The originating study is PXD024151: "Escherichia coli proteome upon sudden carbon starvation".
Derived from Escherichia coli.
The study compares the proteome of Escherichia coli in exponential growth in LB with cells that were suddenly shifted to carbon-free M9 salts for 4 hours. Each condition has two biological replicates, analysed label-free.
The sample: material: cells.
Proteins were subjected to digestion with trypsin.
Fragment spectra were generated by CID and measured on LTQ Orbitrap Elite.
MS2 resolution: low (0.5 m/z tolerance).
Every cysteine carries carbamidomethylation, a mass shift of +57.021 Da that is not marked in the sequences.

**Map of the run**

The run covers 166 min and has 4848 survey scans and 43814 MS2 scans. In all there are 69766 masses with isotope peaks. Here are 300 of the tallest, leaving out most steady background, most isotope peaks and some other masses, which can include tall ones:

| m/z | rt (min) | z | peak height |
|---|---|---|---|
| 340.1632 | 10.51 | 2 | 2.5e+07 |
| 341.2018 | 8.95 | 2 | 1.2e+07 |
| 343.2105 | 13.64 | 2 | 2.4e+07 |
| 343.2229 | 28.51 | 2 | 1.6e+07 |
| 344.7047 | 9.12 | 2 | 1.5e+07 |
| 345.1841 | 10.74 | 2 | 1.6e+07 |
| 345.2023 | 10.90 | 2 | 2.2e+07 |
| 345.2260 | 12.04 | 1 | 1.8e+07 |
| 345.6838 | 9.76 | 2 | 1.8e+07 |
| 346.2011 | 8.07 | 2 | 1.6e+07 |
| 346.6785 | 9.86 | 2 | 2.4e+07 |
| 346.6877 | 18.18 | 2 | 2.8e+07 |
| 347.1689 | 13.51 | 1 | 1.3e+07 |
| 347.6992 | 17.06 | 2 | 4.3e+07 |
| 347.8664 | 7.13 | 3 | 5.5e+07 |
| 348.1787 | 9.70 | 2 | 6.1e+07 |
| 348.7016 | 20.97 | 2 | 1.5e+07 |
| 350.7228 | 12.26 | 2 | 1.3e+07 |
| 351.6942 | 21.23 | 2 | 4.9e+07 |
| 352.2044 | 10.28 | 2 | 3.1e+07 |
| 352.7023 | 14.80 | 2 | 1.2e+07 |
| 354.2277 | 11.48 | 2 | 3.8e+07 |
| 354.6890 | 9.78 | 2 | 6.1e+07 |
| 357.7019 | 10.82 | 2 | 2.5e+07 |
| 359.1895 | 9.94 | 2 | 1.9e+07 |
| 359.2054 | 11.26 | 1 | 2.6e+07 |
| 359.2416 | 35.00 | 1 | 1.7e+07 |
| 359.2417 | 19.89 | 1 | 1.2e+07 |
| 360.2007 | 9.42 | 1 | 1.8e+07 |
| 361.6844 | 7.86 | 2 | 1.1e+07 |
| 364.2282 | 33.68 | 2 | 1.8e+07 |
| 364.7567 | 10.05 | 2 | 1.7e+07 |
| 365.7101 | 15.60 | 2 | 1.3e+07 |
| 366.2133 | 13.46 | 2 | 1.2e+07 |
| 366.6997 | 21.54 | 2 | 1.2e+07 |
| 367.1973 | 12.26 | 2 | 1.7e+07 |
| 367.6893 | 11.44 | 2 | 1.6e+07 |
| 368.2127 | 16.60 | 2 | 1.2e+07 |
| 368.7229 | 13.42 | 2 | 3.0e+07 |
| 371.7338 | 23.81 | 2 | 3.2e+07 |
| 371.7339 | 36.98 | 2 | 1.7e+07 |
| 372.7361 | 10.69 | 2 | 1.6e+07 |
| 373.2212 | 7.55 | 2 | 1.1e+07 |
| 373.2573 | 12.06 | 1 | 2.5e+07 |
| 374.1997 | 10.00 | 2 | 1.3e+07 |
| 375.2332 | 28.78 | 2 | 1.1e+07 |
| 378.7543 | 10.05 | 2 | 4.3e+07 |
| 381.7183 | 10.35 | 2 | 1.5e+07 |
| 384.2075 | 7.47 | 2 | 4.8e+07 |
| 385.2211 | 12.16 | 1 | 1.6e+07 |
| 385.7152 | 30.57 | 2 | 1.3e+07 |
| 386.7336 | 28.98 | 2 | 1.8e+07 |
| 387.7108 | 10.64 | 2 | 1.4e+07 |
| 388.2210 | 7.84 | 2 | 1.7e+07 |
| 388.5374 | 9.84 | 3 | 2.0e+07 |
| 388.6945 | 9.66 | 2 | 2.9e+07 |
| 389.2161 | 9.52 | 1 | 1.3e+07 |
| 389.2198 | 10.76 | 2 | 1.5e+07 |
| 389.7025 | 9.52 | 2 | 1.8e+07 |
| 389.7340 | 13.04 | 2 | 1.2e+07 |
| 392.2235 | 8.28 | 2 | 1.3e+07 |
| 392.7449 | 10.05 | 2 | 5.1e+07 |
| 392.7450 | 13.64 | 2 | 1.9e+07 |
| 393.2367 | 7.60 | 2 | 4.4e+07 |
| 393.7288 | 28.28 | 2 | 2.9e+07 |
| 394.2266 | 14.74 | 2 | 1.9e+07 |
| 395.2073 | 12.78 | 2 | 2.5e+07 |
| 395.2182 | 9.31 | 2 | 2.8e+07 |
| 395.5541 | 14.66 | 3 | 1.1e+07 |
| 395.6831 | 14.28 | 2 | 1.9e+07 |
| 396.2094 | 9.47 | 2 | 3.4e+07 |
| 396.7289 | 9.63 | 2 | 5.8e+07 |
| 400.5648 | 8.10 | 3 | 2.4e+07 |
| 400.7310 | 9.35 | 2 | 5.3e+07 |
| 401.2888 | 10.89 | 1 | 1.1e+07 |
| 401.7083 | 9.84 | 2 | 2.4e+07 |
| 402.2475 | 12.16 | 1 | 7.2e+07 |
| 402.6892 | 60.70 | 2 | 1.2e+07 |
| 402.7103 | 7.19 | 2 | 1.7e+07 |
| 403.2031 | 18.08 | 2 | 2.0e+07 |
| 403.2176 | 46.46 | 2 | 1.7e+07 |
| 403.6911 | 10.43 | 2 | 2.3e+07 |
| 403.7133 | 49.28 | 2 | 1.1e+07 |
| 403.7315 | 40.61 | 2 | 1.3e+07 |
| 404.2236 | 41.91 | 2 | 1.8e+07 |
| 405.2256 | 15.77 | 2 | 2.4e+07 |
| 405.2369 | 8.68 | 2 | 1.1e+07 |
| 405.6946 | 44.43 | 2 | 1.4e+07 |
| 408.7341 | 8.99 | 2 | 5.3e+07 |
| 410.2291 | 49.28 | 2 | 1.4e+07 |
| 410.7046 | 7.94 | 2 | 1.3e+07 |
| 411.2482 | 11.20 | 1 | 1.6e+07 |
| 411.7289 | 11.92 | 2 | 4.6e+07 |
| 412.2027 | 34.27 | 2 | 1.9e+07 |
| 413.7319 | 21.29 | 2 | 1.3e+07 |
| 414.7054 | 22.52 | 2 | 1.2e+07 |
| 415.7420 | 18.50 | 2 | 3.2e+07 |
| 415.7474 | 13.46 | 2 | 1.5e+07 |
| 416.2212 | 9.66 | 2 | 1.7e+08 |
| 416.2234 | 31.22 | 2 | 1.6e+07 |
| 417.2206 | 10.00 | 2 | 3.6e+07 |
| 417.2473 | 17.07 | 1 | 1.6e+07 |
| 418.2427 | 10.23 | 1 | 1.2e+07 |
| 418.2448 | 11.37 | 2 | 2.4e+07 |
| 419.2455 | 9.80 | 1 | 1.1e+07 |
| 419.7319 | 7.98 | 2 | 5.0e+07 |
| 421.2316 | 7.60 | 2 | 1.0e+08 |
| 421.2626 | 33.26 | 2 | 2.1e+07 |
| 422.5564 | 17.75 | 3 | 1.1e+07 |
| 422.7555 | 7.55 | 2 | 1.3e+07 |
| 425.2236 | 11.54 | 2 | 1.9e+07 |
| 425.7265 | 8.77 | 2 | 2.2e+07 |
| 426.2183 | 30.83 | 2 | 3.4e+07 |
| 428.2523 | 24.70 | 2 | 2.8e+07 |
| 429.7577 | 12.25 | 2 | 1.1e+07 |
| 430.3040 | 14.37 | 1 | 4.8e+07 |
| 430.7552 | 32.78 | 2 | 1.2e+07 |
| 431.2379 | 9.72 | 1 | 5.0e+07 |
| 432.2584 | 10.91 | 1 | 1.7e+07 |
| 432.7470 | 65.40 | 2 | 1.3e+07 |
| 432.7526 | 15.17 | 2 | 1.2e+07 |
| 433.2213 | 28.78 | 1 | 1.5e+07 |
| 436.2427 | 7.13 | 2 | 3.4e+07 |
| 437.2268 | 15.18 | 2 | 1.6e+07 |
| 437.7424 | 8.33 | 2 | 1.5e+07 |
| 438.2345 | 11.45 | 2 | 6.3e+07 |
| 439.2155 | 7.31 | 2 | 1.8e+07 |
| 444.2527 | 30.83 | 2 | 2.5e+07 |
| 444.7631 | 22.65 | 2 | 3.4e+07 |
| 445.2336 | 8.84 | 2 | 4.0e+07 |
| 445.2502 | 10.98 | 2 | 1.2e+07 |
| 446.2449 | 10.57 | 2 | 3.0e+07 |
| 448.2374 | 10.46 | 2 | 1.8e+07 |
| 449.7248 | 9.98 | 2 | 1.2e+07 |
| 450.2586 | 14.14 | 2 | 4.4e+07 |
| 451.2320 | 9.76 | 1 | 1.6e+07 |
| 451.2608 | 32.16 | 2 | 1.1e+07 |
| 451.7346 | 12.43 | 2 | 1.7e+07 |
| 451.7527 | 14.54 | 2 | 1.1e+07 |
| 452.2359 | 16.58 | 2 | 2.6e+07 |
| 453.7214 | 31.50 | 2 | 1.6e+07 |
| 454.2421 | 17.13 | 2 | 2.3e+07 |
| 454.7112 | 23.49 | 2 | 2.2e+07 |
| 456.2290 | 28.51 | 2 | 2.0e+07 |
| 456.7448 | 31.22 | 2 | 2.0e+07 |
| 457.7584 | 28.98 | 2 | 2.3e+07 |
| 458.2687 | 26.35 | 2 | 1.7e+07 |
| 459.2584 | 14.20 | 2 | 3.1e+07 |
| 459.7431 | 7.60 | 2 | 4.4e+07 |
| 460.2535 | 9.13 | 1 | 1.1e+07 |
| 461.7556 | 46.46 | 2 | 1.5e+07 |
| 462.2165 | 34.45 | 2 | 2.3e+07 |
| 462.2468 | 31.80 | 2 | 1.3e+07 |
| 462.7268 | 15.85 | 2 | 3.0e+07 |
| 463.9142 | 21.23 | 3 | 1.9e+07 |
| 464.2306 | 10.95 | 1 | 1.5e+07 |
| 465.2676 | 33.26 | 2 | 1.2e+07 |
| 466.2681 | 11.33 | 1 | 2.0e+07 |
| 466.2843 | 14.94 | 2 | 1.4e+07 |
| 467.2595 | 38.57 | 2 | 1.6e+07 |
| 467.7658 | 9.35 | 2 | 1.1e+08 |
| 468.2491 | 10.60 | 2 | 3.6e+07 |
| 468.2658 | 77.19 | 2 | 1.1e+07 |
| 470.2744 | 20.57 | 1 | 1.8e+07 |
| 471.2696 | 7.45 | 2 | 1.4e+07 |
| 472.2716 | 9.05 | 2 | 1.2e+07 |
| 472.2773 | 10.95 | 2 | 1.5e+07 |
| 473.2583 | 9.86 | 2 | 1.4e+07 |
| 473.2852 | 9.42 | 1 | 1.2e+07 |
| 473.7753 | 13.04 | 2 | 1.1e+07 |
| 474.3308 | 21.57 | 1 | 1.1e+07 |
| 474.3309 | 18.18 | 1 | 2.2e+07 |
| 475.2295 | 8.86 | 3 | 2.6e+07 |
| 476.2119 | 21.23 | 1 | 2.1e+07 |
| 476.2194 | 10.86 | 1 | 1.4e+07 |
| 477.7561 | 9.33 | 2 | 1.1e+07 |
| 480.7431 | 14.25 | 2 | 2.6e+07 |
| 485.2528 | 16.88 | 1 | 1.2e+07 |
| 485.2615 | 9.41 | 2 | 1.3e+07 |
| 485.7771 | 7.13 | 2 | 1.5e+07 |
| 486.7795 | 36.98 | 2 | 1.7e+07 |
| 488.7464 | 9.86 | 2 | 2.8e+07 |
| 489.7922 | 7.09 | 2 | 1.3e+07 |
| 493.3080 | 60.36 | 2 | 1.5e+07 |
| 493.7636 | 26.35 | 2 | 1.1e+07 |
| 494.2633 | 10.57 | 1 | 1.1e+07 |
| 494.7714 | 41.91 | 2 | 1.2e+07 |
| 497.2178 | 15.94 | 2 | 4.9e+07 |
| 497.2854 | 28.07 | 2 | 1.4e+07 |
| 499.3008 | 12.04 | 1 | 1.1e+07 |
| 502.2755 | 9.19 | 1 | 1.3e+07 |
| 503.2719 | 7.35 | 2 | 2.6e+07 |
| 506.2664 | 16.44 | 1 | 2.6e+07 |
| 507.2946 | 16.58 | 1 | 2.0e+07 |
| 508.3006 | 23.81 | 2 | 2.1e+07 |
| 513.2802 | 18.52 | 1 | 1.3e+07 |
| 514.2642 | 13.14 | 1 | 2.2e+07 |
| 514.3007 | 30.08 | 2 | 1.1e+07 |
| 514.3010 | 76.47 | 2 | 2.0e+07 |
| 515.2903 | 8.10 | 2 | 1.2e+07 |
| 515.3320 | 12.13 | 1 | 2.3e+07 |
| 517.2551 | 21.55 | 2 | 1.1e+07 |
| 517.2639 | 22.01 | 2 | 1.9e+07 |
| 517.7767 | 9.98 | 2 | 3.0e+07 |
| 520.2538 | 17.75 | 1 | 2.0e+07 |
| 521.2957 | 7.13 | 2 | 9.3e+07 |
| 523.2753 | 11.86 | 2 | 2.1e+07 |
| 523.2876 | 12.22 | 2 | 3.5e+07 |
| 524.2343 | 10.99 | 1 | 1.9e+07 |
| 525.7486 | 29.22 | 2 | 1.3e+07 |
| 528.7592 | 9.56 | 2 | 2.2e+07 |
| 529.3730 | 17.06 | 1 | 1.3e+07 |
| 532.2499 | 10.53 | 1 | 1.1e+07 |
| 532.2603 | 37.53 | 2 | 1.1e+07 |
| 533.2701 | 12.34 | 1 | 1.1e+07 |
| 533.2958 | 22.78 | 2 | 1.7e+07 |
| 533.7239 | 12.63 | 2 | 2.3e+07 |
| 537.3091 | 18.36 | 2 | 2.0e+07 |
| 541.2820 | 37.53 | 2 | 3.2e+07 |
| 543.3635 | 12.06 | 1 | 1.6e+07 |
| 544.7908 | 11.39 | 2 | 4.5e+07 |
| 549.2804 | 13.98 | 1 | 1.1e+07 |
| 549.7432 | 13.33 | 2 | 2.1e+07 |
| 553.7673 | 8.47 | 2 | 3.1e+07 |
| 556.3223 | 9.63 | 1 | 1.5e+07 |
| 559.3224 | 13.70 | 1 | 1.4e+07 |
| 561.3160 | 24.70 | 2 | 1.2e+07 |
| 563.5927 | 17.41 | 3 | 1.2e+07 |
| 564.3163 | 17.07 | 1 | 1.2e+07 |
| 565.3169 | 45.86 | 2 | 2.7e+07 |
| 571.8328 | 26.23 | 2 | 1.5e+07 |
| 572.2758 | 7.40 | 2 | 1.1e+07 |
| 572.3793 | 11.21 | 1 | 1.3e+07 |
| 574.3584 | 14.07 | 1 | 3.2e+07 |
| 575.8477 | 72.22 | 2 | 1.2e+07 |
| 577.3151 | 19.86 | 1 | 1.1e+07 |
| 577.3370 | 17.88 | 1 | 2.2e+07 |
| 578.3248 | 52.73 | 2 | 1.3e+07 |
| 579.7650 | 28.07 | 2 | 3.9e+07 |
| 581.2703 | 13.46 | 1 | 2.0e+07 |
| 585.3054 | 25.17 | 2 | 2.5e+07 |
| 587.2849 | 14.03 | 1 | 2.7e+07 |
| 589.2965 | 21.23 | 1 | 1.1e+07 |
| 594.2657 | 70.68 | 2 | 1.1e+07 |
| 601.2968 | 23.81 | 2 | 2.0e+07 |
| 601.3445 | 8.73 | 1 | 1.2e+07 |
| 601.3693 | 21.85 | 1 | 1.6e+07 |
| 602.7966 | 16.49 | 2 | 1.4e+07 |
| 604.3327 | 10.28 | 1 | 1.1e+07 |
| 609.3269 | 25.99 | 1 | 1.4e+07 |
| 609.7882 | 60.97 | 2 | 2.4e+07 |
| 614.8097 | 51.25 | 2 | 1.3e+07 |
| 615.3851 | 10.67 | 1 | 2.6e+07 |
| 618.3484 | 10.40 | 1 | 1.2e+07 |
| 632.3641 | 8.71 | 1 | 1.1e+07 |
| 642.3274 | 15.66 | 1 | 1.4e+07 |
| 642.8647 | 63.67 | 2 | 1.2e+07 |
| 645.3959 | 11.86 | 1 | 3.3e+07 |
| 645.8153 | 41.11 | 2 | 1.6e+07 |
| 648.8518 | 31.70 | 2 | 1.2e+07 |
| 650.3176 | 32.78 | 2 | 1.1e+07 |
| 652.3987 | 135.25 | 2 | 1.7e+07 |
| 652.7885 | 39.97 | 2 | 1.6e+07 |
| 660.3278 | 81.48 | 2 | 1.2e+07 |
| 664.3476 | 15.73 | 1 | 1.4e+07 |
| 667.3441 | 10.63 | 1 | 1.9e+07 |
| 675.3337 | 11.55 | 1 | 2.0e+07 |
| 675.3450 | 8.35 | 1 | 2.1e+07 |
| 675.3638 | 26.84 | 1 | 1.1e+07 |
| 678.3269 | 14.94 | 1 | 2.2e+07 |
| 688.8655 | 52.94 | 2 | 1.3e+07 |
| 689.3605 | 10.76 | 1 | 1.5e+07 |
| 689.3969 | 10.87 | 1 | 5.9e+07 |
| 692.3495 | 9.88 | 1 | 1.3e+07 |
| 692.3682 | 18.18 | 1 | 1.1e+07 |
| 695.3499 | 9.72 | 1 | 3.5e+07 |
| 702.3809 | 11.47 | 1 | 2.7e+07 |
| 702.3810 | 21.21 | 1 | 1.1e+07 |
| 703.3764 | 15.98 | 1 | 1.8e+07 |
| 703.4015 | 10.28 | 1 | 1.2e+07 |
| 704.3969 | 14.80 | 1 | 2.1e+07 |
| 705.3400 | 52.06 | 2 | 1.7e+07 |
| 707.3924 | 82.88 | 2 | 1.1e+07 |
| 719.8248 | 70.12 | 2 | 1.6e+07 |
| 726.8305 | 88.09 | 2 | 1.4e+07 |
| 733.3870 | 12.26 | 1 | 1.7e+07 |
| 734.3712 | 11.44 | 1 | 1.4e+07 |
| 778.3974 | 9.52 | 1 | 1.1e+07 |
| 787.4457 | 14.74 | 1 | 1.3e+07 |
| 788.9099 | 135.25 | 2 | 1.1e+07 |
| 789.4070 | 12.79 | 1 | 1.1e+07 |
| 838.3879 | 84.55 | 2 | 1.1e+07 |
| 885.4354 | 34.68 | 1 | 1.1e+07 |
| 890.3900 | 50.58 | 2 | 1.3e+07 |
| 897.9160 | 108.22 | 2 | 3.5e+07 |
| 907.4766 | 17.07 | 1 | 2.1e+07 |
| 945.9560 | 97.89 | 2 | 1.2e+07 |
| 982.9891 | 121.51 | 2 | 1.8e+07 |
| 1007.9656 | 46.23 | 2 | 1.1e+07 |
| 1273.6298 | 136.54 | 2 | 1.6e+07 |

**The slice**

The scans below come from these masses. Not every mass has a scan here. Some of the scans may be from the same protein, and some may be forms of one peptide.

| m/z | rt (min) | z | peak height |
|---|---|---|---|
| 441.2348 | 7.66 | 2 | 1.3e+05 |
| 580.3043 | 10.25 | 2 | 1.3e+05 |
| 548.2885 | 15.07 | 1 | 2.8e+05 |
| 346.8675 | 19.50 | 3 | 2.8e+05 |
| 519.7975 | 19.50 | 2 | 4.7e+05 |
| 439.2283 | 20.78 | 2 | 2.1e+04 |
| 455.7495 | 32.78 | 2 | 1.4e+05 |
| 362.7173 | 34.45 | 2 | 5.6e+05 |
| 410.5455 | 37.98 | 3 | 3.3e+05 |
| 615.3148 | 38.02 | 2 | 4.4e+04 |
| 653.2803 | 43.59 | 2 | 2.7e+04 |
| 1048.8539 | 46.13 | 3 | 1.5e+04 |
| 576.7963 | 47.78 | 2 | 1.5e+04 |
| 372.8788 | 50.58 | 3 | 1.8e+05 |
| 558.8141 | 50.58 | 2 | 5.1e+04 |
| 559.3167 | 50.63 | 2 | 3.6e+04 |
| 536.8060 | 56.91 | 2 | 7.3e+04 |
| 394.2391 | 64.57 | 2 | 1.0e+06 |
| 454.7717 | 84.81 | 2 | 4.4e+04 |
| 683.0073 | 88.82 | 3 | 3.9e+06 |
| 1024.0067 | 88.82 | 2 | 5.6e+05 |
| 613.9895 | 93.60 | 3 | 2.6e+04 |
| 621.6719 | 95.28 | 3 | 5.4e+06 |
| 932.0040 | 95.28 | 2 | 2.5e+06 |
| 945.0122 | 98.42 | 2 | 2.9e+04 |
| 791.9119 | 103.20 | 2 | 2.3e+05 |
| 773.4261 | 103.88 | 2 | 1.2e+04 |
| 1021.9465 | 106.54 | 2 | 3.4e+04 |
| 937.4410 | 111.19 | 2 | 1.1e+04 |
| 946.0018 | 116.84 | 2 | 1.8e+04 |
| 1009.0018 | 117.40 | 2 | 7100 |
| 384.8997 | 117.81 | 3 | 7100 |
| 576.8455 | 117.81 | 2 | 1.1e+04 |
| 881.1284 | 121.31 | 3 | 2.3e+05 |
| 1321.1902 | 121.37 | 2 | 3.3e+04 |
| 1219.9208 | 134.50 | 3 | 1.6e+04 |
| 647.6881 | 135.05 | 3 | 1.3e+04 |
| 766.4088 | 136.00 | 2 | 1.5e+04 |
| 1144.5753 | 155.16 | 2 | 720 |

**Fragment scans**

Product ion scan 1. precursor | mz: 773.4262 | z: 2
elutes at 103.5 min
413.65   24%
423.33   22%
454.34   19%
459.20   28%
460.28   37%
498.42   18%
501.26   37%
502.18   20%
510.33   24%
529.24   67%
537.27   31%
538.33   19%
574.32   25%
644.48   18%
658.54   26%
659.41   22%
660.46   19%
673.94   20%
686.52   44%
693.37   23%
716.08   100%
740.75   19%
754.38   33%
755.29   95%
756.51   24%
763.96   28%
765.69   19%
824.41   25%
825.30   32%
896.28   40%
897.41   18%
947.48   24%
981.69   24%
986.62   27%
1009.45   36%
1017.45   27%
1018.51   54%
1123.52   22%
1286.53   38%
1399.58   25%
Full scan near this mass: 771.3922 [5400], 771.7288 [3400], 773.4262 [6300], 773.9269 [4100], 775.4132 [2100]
Putative peptide: DRSGLPQAALNYIK
Confidence: high
Competing matches: none found
Identified fragments: 423.33 y3, 529.24 b5, 537.27 y4, 716.08 y13^2, 754.38 b7, 825.30 b8, 896.28 b9, 897.41 b9 M+1, 1009.45 b10, 1017.45 y9, 1123.52 b11, 1286.53 b12, 1399.58 b13

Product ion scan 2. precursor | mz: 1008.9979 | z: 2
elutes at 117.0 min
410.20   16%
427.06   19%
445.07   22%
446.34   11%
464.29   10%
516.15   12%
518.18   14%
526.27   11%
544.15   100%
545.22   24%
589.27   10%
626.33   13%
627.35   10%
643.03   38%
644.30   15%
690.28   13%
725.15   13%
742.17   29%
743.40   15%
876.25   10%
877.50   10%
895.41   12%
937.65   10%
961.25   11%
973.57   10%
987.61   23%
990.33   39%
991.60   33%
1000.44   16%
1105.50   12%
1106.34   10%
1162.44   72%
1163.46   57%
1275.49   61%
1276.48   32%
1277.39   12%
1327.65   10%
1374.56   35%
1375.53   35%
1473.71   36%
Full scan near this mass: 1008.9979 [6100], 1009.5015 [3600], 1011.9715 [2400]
Putative peptide: (+27.99)-MGNNVVVLGTQWGDEGKGK
Confidence: low
Competing matches: none found
Identified fragments: 427.06 b4-18, 445.07 b4, 516.15 a5, 518.18 y5, 544.15 b5, 545.22 b5 M+1, 643.03 b6, 690.28 y7, 725.15 b7-17, 742.17 b7, 876.25 y8, 895.41 b9-17, 1105.50 y10, 1106.34 y10 M+1, 1162.44 y11, 1163.46 y11 M+1, 1275.49 y12, 1276.48 y12 M+1, 1327.65 b12, 1374.56 y13, 1375.53 y13 M+1, 1473.71 y14

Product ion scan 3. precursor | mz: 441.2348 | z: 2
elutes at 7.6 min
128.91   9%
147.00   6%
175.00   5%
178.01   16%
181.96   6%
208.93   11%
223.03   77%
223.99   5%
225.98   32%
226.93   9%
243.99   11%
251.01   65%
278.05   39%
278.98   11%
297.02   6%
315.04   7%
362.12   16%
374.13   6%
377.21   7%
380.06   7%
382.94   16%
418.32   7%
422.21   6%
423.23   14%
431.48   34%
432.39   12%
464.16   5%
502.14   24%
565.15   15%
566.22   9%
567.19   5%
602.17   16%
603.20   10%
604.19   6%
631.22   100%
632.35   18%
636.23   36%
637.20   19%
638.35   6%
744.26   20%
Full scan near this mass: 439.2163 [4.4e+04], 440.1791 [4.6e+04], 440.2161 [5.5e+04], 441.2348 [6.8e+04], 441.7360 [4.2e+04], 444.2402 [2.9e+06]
Putative peptide: HIEGAAQR
Confidence: high
Competing matches: none found
Identified fragments: 175.00 y1, 223.03 a2, 251.01 b2, 362.12 b3-18, 374.13 y3, 380.06 b3, 502.14 y5, 631.22 y6, 632.35 y6 M+1, 744.26 y7

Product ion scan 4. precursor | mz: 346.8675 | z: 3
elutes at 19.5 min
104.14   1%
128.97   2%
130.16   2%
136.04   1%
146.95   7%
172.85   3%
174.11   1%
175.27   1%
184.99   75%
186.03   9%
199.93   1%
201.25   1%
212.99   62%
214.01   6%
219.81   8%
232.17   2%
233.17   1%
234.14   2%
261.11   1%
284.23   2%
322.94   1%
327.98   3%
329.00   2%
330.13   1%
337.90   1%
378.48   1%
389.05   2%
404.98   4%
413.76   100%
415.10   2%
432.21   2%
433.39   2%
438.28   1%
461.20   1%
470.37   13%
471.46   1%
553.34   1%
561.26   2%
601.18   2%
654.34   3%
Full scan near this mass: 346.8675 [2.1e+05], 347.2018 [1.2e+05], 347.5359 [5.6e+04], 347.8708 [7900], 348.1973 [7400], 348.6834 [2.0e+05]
Putative peptide: VLATTDYKK
Confidence: high
Competing matches: none found
Identified fragments: 128.97 y1-18, 146.95 y1, 184.99 a2, 212.99 b2, 219.81 y3^2, 327.98 y5^2, 413.76 y7^2, 470.37 y8^2, 654.34 y5

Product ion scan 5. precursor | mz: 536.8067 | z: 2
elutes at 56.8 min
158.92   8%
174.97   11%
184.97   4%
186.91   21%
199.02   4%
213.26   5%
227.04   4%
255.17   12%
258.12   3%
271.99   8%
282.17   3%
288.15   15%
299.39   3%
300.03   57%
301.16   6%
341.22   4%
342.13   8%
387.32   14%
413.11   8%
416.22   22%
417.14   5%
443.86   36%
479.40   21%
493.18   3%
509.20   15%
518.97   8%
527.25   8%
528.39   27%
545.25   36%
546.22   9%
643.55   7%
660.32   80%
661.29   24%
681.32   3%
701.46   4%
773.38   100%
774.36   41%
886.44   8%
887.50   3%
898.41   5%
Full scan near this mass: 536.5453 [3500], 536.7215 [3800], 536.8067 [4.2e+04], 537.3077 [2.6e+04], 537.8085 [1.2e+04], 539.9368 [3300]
Putative peptide: DAILDEKIR
Confidence: high
Competing matches: none found
Identified fragments: 158.92 a2, 174.97 y1, 186.91 b2, 271.99 a3, 282.17 b3-18, 288.15 y2, 300.03 b3, 387.32 y6^2, 413.11 b4, 416.22 y3, 417.14 y3 M+1, 443.86 y7^2, 479.40 y8^2, 527.25 y4-18, 545.25 y4, 546.22 y4 M+1, 660.32 y5, 661.29 y5 M+1, 773.38 y6, 774.36 y6 M+1, 886.44 y7, 887.50 y7 M+1, 898.41 b8

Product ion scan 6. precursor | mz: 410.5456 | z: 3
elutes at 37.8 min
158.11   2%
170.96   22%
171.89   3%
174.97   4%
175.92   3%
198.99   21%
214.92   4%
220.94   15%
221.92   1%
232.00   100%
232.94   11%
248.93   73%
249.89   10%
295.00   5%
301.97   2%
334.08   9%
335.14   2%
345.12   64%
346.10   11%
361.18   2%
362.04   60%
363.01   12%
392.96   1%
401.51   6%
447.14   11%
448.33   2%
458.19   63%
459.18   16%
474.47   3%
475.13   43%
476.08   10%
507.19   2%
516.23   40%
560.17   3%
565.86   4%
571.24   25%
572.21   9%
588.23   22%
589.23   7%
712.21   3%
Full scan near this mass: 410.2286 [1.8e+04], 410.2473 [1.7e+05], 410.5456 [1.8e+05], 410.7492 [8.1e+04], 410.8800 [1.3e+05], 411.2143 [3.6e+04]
Putative peptide: VVATFPEDSHK
Confidence: fairly high
Competing matches: none found
Identified fragments: 198.99 b2, 516.23 y9^2, 565.86 y10^2, 712.21 y6

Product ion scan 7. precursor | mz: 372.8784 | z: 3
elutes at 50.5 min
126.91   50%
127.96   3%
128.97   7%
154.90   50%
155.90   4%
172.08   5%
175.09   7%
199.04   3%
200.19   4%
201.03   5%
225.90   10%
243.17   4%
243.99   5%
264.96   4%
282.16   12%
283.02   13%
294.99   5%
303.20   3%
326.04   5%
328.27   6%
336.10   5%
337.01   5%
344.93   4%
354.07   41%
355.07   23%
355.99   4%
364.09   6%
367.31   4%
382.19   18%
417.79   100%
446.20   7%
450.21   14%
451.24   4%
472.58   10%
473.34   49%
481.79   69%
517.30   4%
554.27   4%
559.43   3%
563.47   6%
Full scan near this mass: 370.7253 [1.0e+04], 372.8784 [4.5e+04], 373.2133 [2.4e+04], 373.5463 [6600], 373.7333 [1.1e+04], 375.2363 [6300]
Putative peptide: GPQAAEIFKR
Confidence: high
Competing matches: none found
Identified fragments: 126.91 a2, 154.90 b2, 175.09 y1, 282.16 y4^2, 283.02 b3, 303.20 y2, 336.10 b4-18, 354.07 b4, 382.19 y6^2, 417.79 y7^2, 450.21 y3, 451.24 y3 M+1, 481.79 y8^2, 554.27 b6

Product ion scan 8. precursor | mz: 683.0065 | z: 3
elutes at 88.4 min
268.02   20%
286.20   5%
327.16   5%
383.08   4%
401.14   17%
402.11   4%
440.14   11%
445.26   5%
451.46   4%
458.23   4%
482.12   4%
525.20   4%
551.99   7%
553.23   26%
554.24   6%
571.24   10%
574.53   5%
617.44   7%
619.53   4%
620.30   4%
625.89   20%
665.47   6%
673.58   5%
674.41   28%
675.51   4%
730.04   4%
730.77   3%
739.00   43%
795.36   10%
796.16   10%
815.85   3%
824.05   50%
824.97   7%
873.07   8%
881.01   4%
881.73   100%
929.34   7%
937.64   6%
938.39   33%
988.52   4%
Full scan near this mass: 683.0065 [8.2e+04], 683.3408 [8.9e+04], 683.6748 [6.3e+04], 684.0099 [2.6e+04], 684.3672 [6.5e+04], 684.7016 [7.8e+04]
Putative peptide: ATIDGLENMNSPEMVAAKR
Confidence: high
Competing matches: none found
Identified fragments: 268.02 b3-18, 383.08 b4-18, 401.14 b4, 402.11 b4 M+1, 440.14 b5-18, 445.26 y4, 458.23 b5, 551.99 y10^2, 553.23 b6-18, 554.24 b6-18 M+1, 571.24 b6, 617.44 y11^2, 625.89 y17^3, 674.41 y12^2, 739.00 y13^2, 795.36 y14^2, 824.05 y15^2, 873.07 b17^2, 881.73 y16^2, 938.39 y17^2

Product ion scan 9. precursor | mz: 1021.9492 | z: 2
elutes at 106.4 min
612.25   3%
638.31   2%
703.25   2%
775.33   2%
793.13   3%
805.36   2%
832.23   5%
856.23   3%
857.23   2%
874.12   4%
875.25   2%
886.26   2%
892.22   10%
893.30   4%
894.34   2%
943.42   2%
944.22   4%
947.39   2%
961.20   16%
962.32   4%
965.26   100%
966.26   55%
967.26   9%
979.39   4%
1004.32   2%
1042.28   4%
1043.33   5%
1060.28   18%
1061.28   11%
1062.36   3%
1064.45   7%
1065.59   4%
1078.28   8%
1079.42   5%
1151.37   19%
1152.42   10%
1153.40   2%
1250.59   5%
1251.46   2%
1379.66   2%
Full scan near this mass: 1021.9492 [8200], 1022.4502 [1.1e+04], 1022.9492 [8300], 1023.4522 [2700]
Putative peptide: SSSCIEEVSVPDDNWYR
Confidence: fairly high
Competing matches: none found
Identified fragments: 638.31 y4, 793.13 b7, 874.12 b8-18, 875.25 b8-18 M+1, 892.22 b8, 893.30 b8 M+1, 961.20 b9-18, 962.32 b9-18 M+1, 965.26 y7, 966.26 y7 M+1, 979.39 b9, 1060.28 b10-18, 1061.28 b10-18 M+1, 1064.45 y8, 1065.59 y8 M+1, 1078.28 b10, 1079.42 b10 M+1, 1151.37 y9, 1152.42 y9 M+1, 1250.59 y10, 1251.46 y10 M+1, 1379.66 y11

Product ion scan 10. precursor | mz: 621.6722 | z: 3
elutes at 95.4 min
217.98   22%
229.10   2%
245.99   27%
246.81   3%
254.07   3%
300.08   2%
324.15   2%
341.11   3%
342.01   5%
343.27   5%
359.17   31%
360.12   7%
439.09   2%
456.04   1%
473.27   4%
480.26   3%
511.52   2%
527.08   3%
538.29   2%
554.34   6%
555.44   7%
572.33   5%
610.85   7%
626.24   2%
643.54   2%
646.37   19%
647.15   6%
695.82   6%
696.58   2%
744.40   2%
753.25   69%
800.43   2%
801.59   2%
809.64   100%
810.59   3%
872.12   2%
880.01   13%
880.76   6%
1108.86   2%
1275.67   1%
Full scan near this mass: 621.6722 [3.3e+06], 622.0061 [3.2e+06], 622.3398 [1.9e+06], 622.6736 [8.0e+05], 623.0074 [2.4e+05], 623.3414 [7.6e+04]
Putative peptide: NMINVALNNGTLQHPVK
Confidence: high
Competing matches: none found
Identified fragments: 217.98 a2, 245.99 b2, 341.11 b3-18, 343.27 y3, 359.17 b3, 360.12 b3 M+1, 473.27 b4, 480.26 y4, 572.33 b5, 610.85 y11^2, 646.37 y12^2, 695.82 y13^2, 753.25 y14^2, 809.64 y15^2 or b15^2

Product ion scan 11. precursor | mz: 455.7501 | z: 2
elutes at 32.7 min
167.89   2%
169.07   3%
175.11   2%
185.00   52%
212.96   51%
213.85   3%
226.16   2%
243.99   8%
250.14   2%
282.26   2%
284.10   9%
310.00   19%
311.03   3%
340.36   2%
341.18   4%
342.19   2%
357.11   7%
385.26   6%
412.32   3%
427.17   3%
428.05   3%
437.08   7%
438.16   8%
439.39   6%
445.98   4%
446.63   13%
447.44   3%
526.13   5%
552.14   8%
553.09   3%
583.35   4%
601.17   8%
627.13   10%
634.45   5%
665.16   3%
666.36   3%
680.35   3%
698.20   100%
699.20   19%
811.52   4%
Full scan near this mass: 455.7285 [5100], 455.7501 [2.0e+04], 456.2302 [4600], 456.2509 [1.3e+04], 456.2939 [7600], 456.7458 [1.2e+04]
Putative peptide: VLATTDYK
Confidence: high
Competing matches: none found
Identified fragments: 185.00 a2, 212.96 b2, 284.10 b3, 310.00 y2, 357.11 a4, 385.26 b4, 446.63 parent-18^2, 526.13 y4, 601.17 b6, 627.13 y5, 698.20 y6, 699.20 y6 M+1

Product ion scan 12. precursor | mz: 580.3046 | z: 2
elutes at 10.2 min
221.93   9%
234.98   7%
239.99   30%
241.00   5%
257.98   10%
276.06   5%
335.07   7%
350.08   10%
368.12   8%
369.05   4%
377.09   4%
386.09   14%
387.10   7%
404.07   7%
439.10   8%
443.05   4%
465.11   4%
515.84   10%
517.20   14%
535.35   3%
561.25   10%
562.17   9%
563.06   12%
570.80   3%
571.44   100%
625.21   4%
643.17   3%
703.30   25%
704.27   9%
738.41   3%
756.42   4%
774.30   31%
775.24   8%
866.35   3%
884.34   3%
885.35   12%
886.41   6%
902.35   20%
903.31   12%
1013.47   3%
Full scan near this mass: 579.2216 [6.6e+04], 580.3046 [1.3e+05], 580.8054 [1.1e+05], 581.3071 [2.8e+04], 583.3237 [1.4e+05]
Putative peptide: EKQAGELQEK
Confidence: high
Competing matches: none found
Identified fragments: 239.99 b2-18, 257.98 b2, 276.06 y2, 368.12 b3-18, 386.09 b3, 404.07 y3, 439.10 b4-18, 515.84 y9^2, 517.20 y4, 571.44 parent-18^2, 625.21 b6-18, 643.17 b6, 703.30 y6, 704.27 y6 M+1, 738.41 b7-18, 774.30 y7, 775.24 y7 M+1, 866.35 b8-18, 885.35 y8-17, 886.41 y8-17 M+1, 902.35 y8, 903.31 y8 M+1

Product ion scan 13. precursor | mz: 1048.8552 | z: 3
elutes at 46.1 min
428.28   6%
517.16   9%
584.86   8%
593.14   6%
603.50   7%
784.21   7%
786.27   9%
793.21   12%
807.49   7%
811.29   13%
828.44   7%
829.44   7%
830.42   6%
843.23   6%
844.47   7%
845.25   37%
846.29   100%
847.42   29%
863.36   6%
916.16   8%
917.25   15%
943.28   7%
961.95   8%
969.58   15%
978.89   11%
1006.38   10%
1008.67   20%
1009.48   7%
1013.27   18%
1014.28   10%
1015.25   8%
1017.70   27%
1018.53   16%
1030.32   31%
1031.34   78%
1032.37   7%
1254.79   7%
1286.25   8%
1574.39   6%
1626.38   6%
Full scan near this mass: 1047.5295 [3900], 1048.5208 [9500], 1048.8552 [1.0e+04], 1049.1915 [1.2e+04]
Putative peptide: no reliable match

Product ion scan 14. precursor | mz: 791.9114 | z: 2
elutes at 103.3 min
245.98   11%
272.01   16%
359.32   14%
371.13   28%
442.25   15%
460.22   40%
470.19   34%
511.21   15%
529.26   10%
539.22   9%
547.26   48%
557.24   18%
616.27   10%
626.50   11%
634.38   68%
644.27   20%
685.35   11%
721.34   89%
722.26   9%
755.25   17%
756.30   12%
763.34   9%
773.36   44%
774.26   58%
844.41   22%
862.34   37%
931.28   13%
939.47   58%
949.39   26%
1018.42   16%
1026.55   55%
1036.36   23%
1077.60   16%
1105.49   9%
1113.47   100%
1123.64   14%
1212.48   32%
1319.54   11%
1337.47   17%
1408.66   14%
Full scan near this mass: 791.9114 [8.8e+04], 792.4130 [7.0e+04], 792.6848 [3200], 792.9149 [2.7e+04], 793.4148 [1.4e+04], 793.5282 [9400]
Putative peptide: GVDVVSSFASSSTLAR
Confidence: high
Competing matches: none found
Identified fragments: 245.98 y2, 272.01 b3, 359.32 y3, 371.13 b4, 442.25 a5 or y4-18, 460.22 y4, 470.19 b5, 529.26 a6 or y5-18, 539.22 b6-18, 547.26 y5, 557.24 b6, 616.27 a7 or y6-18, 634.38 y6, 644.27 b7, 721.34 y7, 722.26 y7 M+1, 763.34 y15^2 or a8, 773.36 b8-18, 844.41 b9-18, 862.34 b9, 939.47 y9, 949.39 b10, 1018.42 b11-18, 1026.55 y10, 1036.36 b11, 1105.49 b12-18, 1113.47 y11, 1212.48 y12, 1319.54 b14-18, 1337.47 b14, 1408.66 b15

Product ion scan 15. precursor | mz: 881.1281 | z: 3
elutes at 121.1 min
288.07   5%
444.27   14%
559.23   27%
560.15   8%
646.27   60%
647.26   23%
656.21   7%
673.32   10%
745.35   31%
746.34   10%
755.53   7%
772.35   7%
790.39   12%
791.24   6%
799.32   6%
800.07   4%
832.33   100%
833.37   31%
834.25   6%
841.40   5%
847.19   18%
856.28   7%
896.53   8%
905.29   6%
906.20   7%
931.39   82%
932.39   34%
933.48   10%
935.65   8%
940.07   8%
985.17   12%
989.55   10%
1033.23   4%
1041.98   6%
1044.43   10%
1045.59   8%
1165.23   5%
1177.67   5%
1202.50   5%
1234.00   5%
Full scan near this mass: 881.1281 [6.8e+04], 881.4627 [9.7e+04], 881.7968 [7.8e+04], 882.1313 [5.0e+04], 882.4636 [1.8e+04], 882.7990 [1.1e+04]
Putative peptide: IAQFNVVSEAHNEGTIVSVSDGVIR
Confidence: high
Competing matches: none found
Identified fragments: 288.07 y2, 444.27 y4, 559.23 y5, 560.15 y5 M+1, 646.27 y6, 647.26 y6 M+1, 673.32 b6, 745.35 y7, 746.34 y7 M+1, 772.35 b7, 790.39 b15-18^2, 799.32 b15^2, 832.33 y8, 833.37 y8 M+1, 841.40 b8-18, 847.19 b16-18^2 or b16-17^2, 896.53 b17-18^2, 905.29 b17^2, 931.39 y9, 932.39 y9 M+1, 935.65 y18^2, 940.07 b18-18^2, 985.17 y19^2, 989.55 b19-18^2, 1041.98 b20^2, 1044.43 y10, 1165.23 y22^2, 1177.67 b23^2, 1202.50 y12, 1234.00 b24^2

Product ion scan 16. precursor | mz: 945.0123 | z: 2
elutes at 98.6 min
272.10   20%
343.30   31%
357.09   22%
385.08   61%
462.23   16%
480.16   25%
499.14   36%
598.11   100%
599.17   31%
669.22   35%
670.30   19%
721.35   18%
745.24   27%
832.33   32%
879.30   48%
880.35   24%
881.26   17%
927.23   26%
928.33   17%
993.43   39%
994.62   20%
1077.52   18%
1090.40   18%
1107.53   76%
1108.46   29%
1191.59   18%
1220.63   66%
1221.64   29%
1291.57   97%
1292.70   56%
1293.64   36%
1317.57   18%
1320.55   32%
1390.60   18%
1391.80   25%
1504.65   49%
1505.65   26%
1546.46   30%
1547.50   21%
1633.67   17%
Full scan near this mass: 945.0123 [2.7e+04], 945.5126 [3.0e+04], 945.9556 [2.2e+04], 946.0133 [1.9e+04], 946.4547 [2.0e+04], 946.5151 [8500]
Compared with scan 10, the neutral mass is about 26.02 Da heavier. Recurring here: scan 10's y3 and y4. Shifted by that mass: that scan's b2 to 272.10, b3 to 385.08, b4 to 499.14, b5 to 598.11.
Putative peptide: (+26.02)-NMINVALNNGTLQHPVK
Confidence: fairly high
Competing matches: none found
Identified fragments: 272.10 b2, 343.30 y3, 357.09 a3, 385.08 b3, 462.23 y4-18, 480.16 y4, 499.14 b4, 598.11 b5, 599.17 b5 M+1, 669.22 b6, 670.30 b6 M+1, 721.35 y6, 879.30 y8, 880.35 y8 M+1, 993.43 y9, 994.62 y9 M+1, 1090.40 y10-17, 1107.53 y10, 1108.46 y10 M+1, 1220.63 y11, 1221.64 y11 M+1, 1291.57 y12, 1292.70 y12 M+1, 1390.60 y13, 1391.80 b13-18, 1504.65 y14, 1505.65 y14 M+1, 1546.46 b14, 1547.50 b14 M+1

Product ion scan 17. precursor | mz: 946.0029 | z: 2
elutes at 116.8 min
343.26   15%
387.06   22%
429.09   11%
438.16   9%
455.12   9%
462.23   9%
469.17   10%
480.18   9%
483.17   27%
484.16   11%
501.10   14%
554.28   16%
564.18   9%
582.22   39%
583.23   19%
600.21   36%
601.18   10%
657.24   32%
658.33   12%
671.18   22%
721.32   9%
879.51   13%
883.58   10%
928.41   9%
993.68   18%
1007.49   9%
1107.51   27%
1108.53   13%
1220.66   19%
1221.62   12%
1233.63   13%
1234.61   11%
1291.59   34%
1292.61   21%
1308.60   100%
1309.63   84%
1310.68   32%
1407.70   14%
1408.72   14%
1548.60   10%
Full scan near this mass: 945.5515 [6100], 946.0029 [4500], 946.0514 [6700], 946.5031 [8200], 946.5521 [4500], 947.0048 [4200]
Relative to scan 10, the neutral mass is about 28.00 Da heavier. Recurring here: that scan's y3 and y4. Shifted by that mass: scan 10's b3 to 387.06, b4 to 501.10, b5 to 600.21.
Putative peptide: (+27.99)-NMINVALNNGTLQHPVK
Confidence: medium
Competing matches: none found
Identified fragments: 343.26 y3, 387.06 b3, 462.23 y4-18, 480.18 y4, 483.17 b4-18, 501.10 b4, 554.28 y10^2, 582.22 b5-18, 600.21 b5, 601.18 b5 M+1, 671.18 b6, 721.32 y6, 879.51 y8, 993.68 y9, 1107.51 y10, 1108.53 y10 M+1, 1220.66 y11, 1221.62 y11 M+1, 1291.59 y12, 1292.61 y12 M+1, 1548.60 b14

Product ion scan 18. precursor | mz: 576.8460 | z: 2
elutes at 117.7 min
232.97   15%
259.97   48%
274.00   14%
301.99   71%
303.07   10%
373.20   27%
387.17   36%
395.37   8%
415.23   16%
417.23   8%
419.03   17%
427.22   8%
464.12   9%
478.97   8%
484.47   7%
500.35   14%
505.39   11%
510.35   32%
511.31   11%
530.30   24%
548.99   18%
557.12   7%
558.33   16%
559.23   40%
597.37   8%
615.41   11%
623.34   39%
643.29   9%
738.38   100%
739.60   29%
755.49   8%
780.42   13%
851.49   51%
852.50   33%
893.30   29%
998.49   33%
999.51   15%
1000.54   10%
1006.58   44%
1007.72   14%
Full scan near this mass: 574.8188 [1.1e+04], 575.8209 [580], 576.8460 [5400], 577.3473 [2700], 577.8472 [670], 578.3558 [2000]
Putative peptide: GPFIDLHLLK
Confidence: high
Competing matches: none found
Identified fragments: 259.97 y2, 274.00 a3, 301.99 b3, 373.20 y3, 387.17 a4, 415.23 b4, 510.35 y4, 511.31 y4 M+1, 530.30 b5, 623.34 y5, 643.29 b6, 738.38 y6, 780.42 b7, 851.49 y7, 852.50 y7 M+1, 893.30 b8, 998.49 y8, 999.51 y8 M+1, 1006.58 b9, 1007.72 b9 M+1

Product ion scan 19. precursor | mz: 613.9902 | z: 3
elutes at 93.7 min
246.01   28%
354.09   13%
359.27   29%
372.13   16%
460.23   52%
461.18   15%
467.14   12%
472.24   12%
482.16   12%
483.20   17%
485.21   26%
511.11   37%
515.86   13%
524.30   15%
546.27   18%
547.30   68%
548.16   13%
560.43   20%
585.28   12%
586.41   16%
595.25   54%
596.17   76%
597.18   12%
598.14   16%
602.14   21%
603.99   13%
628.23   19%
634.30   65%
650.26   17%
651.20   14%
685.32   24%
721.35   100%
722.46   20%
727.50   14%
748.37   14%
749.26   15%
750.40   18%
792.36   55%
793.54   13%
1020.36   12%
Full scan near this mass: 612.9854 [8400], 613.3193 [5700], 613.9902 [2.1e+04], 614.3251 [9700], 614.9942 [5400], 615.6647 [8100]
Relative to scan 14, this peptide measures about 257.14 Da heavier. Recurring here: that scan's y2, y3, y4, y5, y6 and y7. Shifted by that mass: scan 14's b4 to 628.23 (b6 here), b5 to 727.50 (b7 here).
Putative peptide: EKGVDVVSSFASSSTLAR
Confidence: high
Competing matches: none found
Identified fragments: 246.01 y2, 359.27 y3, 460.23 y4, 461.18 y4 M+1, 511.11 b5-18, 515.86 b10-18^2, 547.30 y5, 548.16 y5 M+1, 560.43 b11^2, 595.25 b12-18^2 or b12-17^2, 603.99 b12^2, 628.23 b6, 634.30 y6, 721.35 y7, 722.46 y7 M+1, 727.50 b7, 792.36 y8, 793.54 y8 M+1

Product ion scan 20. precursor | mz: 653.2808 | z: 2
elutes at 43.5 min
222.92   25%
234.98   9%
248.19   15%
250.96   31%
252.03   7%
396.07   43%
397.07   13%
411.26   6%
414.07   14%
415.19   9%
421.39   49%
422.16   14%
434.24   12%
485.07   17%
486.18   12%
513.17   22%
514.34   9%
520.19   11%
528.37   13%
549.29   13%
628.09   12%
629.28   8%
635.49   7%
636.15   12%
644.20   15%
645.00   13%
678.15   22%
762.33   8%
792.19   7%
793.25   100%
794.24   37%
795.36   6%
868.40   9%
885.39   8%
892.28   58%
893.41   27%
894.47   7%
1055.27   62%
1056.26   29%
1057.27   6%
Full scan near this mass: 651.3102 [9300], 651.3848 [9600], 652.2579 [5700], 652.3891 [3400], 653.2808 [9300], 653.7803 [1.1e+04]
Putative peptide: none found

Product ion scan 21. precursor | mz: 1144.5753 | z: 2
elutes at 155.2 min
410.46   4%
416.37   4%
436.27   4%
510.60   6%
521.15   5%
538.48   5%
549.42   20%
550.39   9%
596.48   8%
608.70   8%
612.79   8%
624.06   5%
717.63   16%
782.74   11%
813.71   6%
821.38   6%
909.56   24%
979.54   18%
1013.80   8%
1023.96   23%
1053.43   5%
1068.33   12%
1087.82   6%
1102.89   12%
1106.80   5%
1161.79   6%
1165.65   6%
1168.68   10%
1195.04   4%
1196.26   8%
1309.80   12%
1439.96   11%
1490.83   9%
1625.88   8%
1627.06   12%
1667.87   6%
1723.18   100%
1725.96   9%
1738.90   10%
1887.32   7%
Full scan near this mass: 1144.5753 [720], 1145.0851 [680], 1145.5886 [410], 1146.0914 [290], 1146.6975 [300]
Putative peptide: GALPNIPGMELTDNLMAFVER
Confidence: fairly high
Competing matches: none found
Identified fragments: 436.27 b5-17, 538.48 a6, 549.42 b6-17, 550.39 y4, 813.71 y14^2, 909.56 y16-18^2, 979.54 y8, 1023.96 y18^2, 1309.80 b13, 1625.88 y14, 1667.87 b16, 1723.18 y15, 1738.90 b17

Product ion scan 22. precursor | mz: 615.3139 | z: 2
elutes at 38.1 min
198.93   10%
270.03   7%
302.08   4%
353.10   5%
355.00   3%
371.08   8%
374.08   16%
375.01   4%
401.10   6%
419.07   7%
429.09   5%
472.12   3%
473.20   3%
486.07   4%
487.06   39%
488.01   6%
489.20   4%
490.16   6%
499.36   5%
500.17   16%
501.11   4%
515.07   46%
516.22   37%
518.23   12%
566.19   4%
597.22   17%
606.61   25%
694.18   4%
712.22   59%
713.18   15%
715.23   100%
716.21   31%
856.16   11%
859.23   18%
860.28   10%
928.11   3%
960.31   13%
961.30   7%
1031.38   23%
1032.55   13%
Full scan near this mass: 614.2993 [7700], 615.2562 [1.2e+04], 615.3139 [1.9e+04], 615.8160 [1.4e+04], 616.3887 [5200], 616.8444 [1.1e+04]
Putative peptide: VVATFPEDSHK
Confidence: high
Competing matches: none found
Identified fragments: 198.93 b2, 270.03 b3, 486.07 y4, 490.16 a5, 500.17 b5-18, 501.11 b5-18 M+1, 518.23 b5, 597.22 b6-18, 694.18 y6-18, 712.22 y6, 713.18 y6 M+1, 859.23 y7, 860.28 y7 M+1, 960.31 y8, 961.30 y8 M+1, 1031.38 y9, 1032.55 y9 M+1

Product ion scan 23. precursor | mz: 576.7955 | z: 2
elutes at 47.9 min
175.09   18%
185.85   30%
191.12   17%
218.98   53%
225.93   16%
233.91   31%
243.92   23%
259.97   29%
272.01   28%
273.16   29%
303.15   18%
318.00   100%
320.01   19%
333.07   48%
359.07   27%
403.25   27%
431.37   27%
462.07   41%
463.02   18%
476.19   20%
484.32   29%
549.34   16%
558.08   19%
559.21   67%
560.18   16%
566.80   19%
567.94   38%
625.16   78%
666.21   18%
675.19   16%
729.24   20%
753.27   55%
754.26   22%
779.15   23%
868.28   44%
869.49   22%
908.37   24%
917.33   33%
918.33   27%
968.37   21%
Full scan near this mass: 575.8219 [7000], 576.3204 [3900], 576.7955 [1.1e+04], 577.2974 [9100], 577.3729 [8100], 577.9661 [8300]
Putative peptide: GQVDKYTWR
Confidence: high
Competing matches: none found
Identified fragments: 175.09 y1, 185.85 b2, 462.07 y3, 463.02 y3 M+1, 484.32 y7^2, 567.94 parent-18^2, 625.16 y4, 753.27 y5, 754.26 y5 M+1, 868.28 y6

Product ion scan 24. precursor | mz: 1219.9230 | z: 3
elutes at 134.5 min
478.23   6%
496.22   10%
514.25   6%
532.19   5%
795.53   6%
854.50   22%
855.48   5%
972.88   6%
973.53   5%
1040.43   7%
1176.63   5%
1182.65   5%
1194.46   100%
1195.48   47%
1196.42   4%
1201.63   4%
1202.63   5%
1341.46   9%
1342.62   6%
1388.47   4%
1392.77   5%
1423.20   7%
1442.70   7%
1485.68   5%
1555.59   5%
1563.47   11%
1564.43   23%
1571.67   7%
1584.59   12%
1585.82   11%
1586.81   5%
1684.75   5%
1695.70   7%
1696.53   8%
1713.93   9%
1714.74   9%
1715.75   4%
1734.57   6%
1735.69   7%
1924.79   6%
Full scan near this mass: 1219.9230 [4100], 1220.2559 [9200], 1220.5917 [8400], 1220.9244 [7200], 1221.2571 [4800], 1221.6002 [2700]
Putative peptide: EVTTTPLAADDWKGVEPIYETM(+15.99)PGWSESTFGVK
Confidence: fairly high
Competing matches: none found
Identified fragments: 514.25 b5-18, 532.19 b5, 854.50 y8, 855.48 y8 M+1, 1040.43 y9, 1176.63 y11-18, 1194.46 y11, 1195.48 y11 M+1, 1341.46 y12, 1342.62 y12 M+1, 1423.20 y25^2, 1442.70 y13, 1485.68 b14, 1563.47 y28^2, 1571.67 y14, 1584.59 b15, 1695.70 b16-18, 1713.93 b16, 1714.74 b16 M+1, 1734.57 y15, 1735.69 y15 M+1

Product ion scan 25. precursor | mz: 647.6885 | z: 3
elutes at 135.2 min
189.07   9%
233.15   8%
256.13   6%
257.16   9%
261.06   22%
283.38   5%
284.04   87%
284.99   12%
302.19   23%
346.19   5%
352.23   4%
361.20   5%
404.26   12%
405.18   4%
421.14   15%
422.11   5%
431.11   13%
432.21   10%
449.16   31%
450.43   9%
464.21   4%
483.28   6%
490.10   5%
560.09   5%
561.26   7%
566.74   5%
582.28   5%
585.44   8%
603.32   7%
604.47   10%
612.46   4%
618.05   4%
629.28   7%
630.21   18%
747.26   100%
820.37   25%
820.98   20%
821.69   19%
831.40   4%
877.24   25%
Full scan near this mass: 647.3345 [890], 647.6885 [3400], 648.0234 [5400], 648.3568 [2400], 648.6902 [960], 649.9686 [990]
Putative peptide: STIFPNMIGLTIAVHNGR
Confidence: fairly high
Competing matches: none found
Identified fragments: 189.07 b2, 284.04 b3-18, 302.19 b3, 346.19 y3, 421.14 a4, 431.11 b4-18, 449.16 b4, 483.28 y4, 582.28 y5, 747.26 y14^2, 820.37 y15^2, 877.24 y16^2

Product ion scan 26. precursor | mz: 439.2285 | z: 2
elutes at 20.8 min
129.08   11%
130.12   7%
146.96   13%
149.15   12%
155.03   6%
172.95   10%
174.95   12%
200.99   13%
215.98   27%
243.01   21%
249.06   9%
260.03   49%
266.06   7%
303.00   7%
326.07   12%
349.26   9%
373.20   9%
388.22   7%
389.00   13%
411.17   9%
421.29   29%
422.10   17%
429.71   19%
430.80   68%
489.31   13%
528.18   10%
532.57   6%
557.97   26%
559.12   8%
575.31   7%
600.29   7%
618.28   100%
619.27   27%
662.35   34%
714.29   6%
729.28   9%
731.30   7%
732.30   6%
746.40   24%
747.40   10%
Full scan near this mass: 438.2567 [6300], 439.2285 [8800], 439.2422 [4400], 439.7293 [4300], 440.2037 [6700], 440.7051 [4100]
Putative peptide: MQETLQK
Confidence: high
Competing matches: none found
Identified fragments: 129.08 y1-18, 146.96 y1, 243.01 b2-17, 260.03 b2, 388.22 y3, 389.00 b3, 489.31 y4, 575.31 a5, 600.29 y5-18, 618.28 y5, 619.27 y5 M+1, 714.29 b6-17, 729.28 y6-17, 731.30 b6, 746.40 y6, 747.40 y6 M+1

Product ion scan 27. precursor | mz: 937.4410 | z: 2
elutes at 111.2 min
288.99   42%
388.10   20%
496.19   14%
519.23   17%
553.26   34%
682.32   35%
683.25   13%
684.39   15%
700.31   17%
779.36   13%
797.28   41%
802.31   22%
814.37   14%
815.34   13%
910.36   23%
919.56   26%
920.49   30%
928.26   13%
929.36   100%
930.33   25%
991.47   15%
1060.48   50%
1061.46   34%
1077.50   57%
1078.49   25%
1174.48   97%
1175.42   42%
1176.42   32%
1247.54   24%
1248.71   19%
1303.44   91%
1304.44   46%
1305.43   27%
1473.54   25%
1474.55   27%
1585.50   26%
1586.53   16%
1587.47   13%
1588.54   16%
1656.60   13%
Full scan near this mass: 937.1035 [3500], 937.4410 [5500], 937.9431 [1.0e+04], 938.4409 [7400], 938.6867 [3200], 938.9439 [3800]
Putative peptide: ATIDGLENMN(-17.03)SPEMVAAK
Confidence: very low
Competing matches: ATIDGLEN(-17.03)MNSPEMVAAK [very low]
The peaks do not settle the modification site.
Identified fragments for the first candidate: 288.99 y3, 388.10 y4, 519.23 y5, 553.26 b6-18, 682.32 b7-18, 683.25 b7-18 M+1, 700.31 b7, 797.28 b8-17, 814.37 b8, 929.36 y9, 930.33 y9 M+1, 1060.48 y10, 1061.46 y10 M+1, 1174.48 y11, 1175.42 y11 M+1, 1303.44 y12, 1304.44 y12 M+1, 1473.54 y14, 1474.55 y14 M+1, 1585.50 b15, 1586.53 b15 M+1, 1588.54 y15, 1656.60 b16

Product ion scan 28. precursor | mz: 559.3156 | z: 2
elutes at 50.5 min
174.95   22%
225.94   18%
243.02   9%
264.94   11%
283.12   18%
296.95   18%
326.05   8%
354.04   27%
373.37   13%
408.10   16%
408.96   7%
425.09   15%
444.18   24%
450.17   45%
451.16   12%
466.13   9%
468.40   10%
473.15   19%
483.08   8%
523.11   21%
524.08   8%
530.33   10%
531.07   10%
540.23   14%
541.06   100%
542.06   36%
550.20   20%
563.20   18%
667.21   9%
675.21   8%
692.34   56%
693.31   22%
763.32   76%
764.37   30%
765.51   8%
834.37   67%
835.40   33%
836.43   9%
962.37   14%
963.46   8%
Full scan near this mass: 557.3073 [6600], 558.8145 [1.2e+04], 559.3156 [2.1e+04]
Putative peptide: GPQAAEIFKR as its M+1 isotope
Confidence: high
Competing matches: none found
Identified fragments: 174.95 y1, 264.94 b3-18, 283.12 b3, 326.05 a4, 354.04 b4, 408.10 b5-17, 425.09 b5, 450.17 y3, 451.16 y3 M+1, 530.33 y9^2, 563.20 y4, 667.21 b7, 692.34 y5, 693.31 y5 M+1, 763.32 y6, 764.37 y6 M+1, 834.37 y7, 835.40 y7 M+1, 962.37 y8, 963.46 y8 M+1

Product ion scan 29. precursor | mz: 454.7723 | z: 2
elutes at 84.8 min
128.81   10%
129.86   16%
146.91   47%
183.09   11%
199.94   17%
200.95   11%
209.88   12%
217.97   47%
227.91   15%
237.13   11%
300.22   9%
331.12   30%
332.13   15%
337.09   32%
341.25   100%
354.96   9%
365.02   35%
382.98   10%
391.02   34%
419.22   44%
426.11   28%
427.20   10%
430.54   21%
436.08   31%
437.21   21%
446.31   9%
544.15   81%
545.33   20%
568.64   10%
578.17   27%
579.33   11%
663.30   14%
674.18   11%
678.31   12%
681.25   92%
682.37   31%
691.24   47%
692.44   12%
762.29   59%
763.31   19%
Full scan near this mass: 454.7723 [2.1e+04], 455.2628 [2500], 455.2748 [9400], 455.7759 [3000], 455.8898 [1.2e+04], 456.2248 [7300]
Putative peptide: AGVHNVLAK
Confidence: high
Competing matches: none found
Identified fragments: 146.91 y1, 183.09 b4^2, 199.94 a3 or y2-18, 209.88 b3-18, 217.97 y2, 227.91 b3, 331.12 y3, 341.25 y6^2, 365.02 b4, 419.22 y8^2, 544.15 y5, 545.33 y5 M+1, 578.17 b6, 579.33 b6 M+1, 663.30 a7 or y6-18, 674.18 b7-17, 681.25 y6, 682.37 y6 M+1, 691.24 b7, 692.44 b7 M+1, 762.29 b8

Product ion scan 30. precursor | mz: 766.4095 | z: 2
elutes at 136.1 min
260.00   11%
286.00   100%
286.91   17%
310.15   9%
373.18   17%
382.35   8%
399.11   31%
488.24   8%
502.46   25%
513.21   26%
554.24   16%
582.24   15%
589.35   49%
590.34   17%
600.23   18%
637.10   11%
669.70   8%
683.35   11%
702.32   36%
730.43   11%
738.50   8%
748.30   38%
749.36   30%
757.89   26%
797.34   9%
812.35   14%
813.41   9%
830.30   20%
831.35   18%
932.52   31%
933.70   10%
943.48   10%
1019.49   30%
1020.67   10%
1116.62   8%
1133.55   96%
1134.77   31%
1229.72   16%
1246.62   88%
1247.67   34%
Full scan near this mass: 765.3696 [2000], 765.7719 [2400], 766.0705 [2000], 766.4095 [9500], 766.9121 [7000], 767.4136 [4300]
Putative peptide: (+26.02)-MQLNSTEISELIK
Confidence: medium
Competing matches: none found
Identified fragments: 260.00 y2, 286.00 b2, 373.18 y3, 382.35 b3-17, 399.11 b3, 513.21 b4, 582.24 b5-18, 589.35 y5, 590.34 y5 M+1, 600.23 b5, 683.35 b6-18, 702.32 y6, 812.35 b7-18, 830.30 b7, 932.52 y8, 933.70 y8 M+1, 943.48 b8, 1019.49 y9, 1020.67 y9 M+1, 1133.55 y10, 1246.62 y11, 1247.67 y11 M+1

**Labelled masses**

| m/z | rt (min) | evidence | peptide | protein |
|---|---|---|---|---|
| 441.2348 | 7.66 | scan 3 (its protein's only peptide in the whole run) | HIEGAAQR | sbmA (rests on one peptide) |
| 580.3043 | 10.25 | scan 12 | EKQAGELQEK | rpsE |
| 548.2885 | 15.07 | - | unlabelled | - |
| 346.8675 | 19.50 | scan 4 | VLATTDYKK | msrC |
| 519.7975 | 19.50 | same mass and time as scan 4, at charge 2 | VLATTDYKK | msrC |
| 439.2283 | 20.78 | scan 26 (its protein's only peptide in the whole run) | MQETLQK | cadC (rests on one peptide) |
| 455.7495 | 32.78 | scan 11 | VLATTDYK | msrC |
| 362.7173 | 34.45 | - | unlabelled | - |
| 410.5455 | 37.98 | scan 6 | VVATFPEDSHK | modA |
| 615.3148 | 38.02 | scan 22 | VVATFPEDSHK | modA |
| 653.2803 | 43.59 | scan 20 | unlabelled | - |
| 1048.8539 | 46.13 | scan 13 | unlabelled | - |
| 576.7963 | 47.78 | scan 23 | GQVDKYTWR | wecE |
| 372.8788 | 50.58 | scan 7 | GPQAAEIFKR | modA |
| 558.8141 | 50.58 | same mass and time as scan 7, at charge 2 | GPQAAEIFKR | modA |
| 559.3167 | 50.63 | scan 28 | GPQAAEIFKR as its M+1 isotope | modA |
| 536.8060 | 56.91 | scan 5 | DAILDEKIR | mtlD |
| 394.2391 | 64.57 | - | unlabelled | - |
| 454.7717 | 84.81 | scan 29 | AGVHNVLAK | rpsE |
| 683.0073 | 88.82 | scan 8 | ATIDGLENMNSPEMVAAKR | rpsE |
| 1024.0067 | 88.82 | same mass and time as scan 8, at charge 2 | ATIDGLENMNSPEMVAAKR | rpsE |
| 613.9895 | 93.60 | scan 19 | EKGVDVVSSFASSSTLAR | modA |
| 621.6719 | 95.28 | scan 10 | NMINVALNNGTLQHPVK | rpsE |
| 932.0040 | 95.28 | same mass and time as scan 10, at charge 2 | NMINVALNNGTLQHPVK | rpsE |
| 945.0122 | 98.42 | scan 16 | (+26.02)-NMINVALNNGTLQHPVK | rpsE |
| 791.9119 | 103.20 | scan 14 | GVDVVSSFASSSTLAR | modA |
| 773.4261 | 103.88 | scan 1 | DRSGLPQAALNYIK | purA |
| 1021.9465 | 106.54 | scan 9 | SSSCIEEVSVPDDNWYR | cfa |
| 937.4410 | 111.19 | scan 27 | ATIDGLENMN(-17.03)SPEMVAAK (only a guess) | rpsE, if the peptide is right |
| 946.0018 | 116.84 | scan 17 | (+27.99)-NMINVALNNGTLQHPVK (uncertain) | rpsE, if the peptide is right |
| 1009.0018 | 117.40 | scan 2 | (+27.99)-MGNNVVVLGTQWGDEGKGK (uncertain) | purA, if the peptide is right |
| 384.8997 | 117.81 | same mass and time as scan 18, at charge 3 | GPFIDLHLLK | rpsS |
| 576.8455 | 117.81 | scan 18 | GPFIDLHLLK | rpsS |
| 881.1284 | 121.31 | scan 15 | IAQFNVVSEAHNEGTIVSVSDGVIR | atpA |
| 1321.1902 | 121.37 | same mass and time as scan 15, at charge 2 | IAQFNVVSEAHNEGTIVSVSDGVIR | atpA |
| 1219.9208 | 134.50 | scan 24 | EVTTTPLAADDWKGVEPIYETM(+15.99)PGWSESTFGVK | purA |
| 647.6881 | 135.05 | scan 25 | STIFPNMIGLTIAVHNGR | rpsS |
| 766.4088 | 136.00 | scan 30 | (+26.02)-MQLNSTEISELIK (uncertain) | atpA, if the peptide is right |
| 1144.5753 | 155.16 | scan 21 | GALPNIPGMELTDNLMAFVER | mtlD |

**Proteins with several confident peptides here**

- Scans 1 and 24: 2 peptides of Adenylosuccinate synthetase (purA, P0A7D6). These scans cover residues 355-401 of its 432 residues. Scan 2 may belong here too.
- Scans 4 and 11: 2 peptides of Free methionine-R-sulfoxide reductase (msrC, P76270). These scans cover residues 150-158 of its 165 residues.
- Scans 5 and 21: 2 peptides of Mannitol-1-phosphate 5-dehydrogenase (mtlD, Q8XDG9). These scans cover residues 191-211 and 237-245 of its 382 residues.
- Scans 6, 7, 14, 19, 22 and 28: 4 peptides of Molybdate-binding protein ModA (modA, P37329). These scans cover residues 51-68, 206-216 and 242-251 of its 257 residues.
- Scans 8, 10, 12, 16 and 29: 4 peptides of Small ribosomal subunit protein uS5 (rpsE, P0A7W3). These scans cover residues 5-14, 70-86, 118-126 and 139-157 of its 167 residues. Scans 17 and 27 may belong here too.
- Scans 18 and 25: 2 peptides of Small ribosomal subunit protein uS19 (rpsS, P0A7U5). These scans cover residues 8-17 and 38-55 of its 92 residues.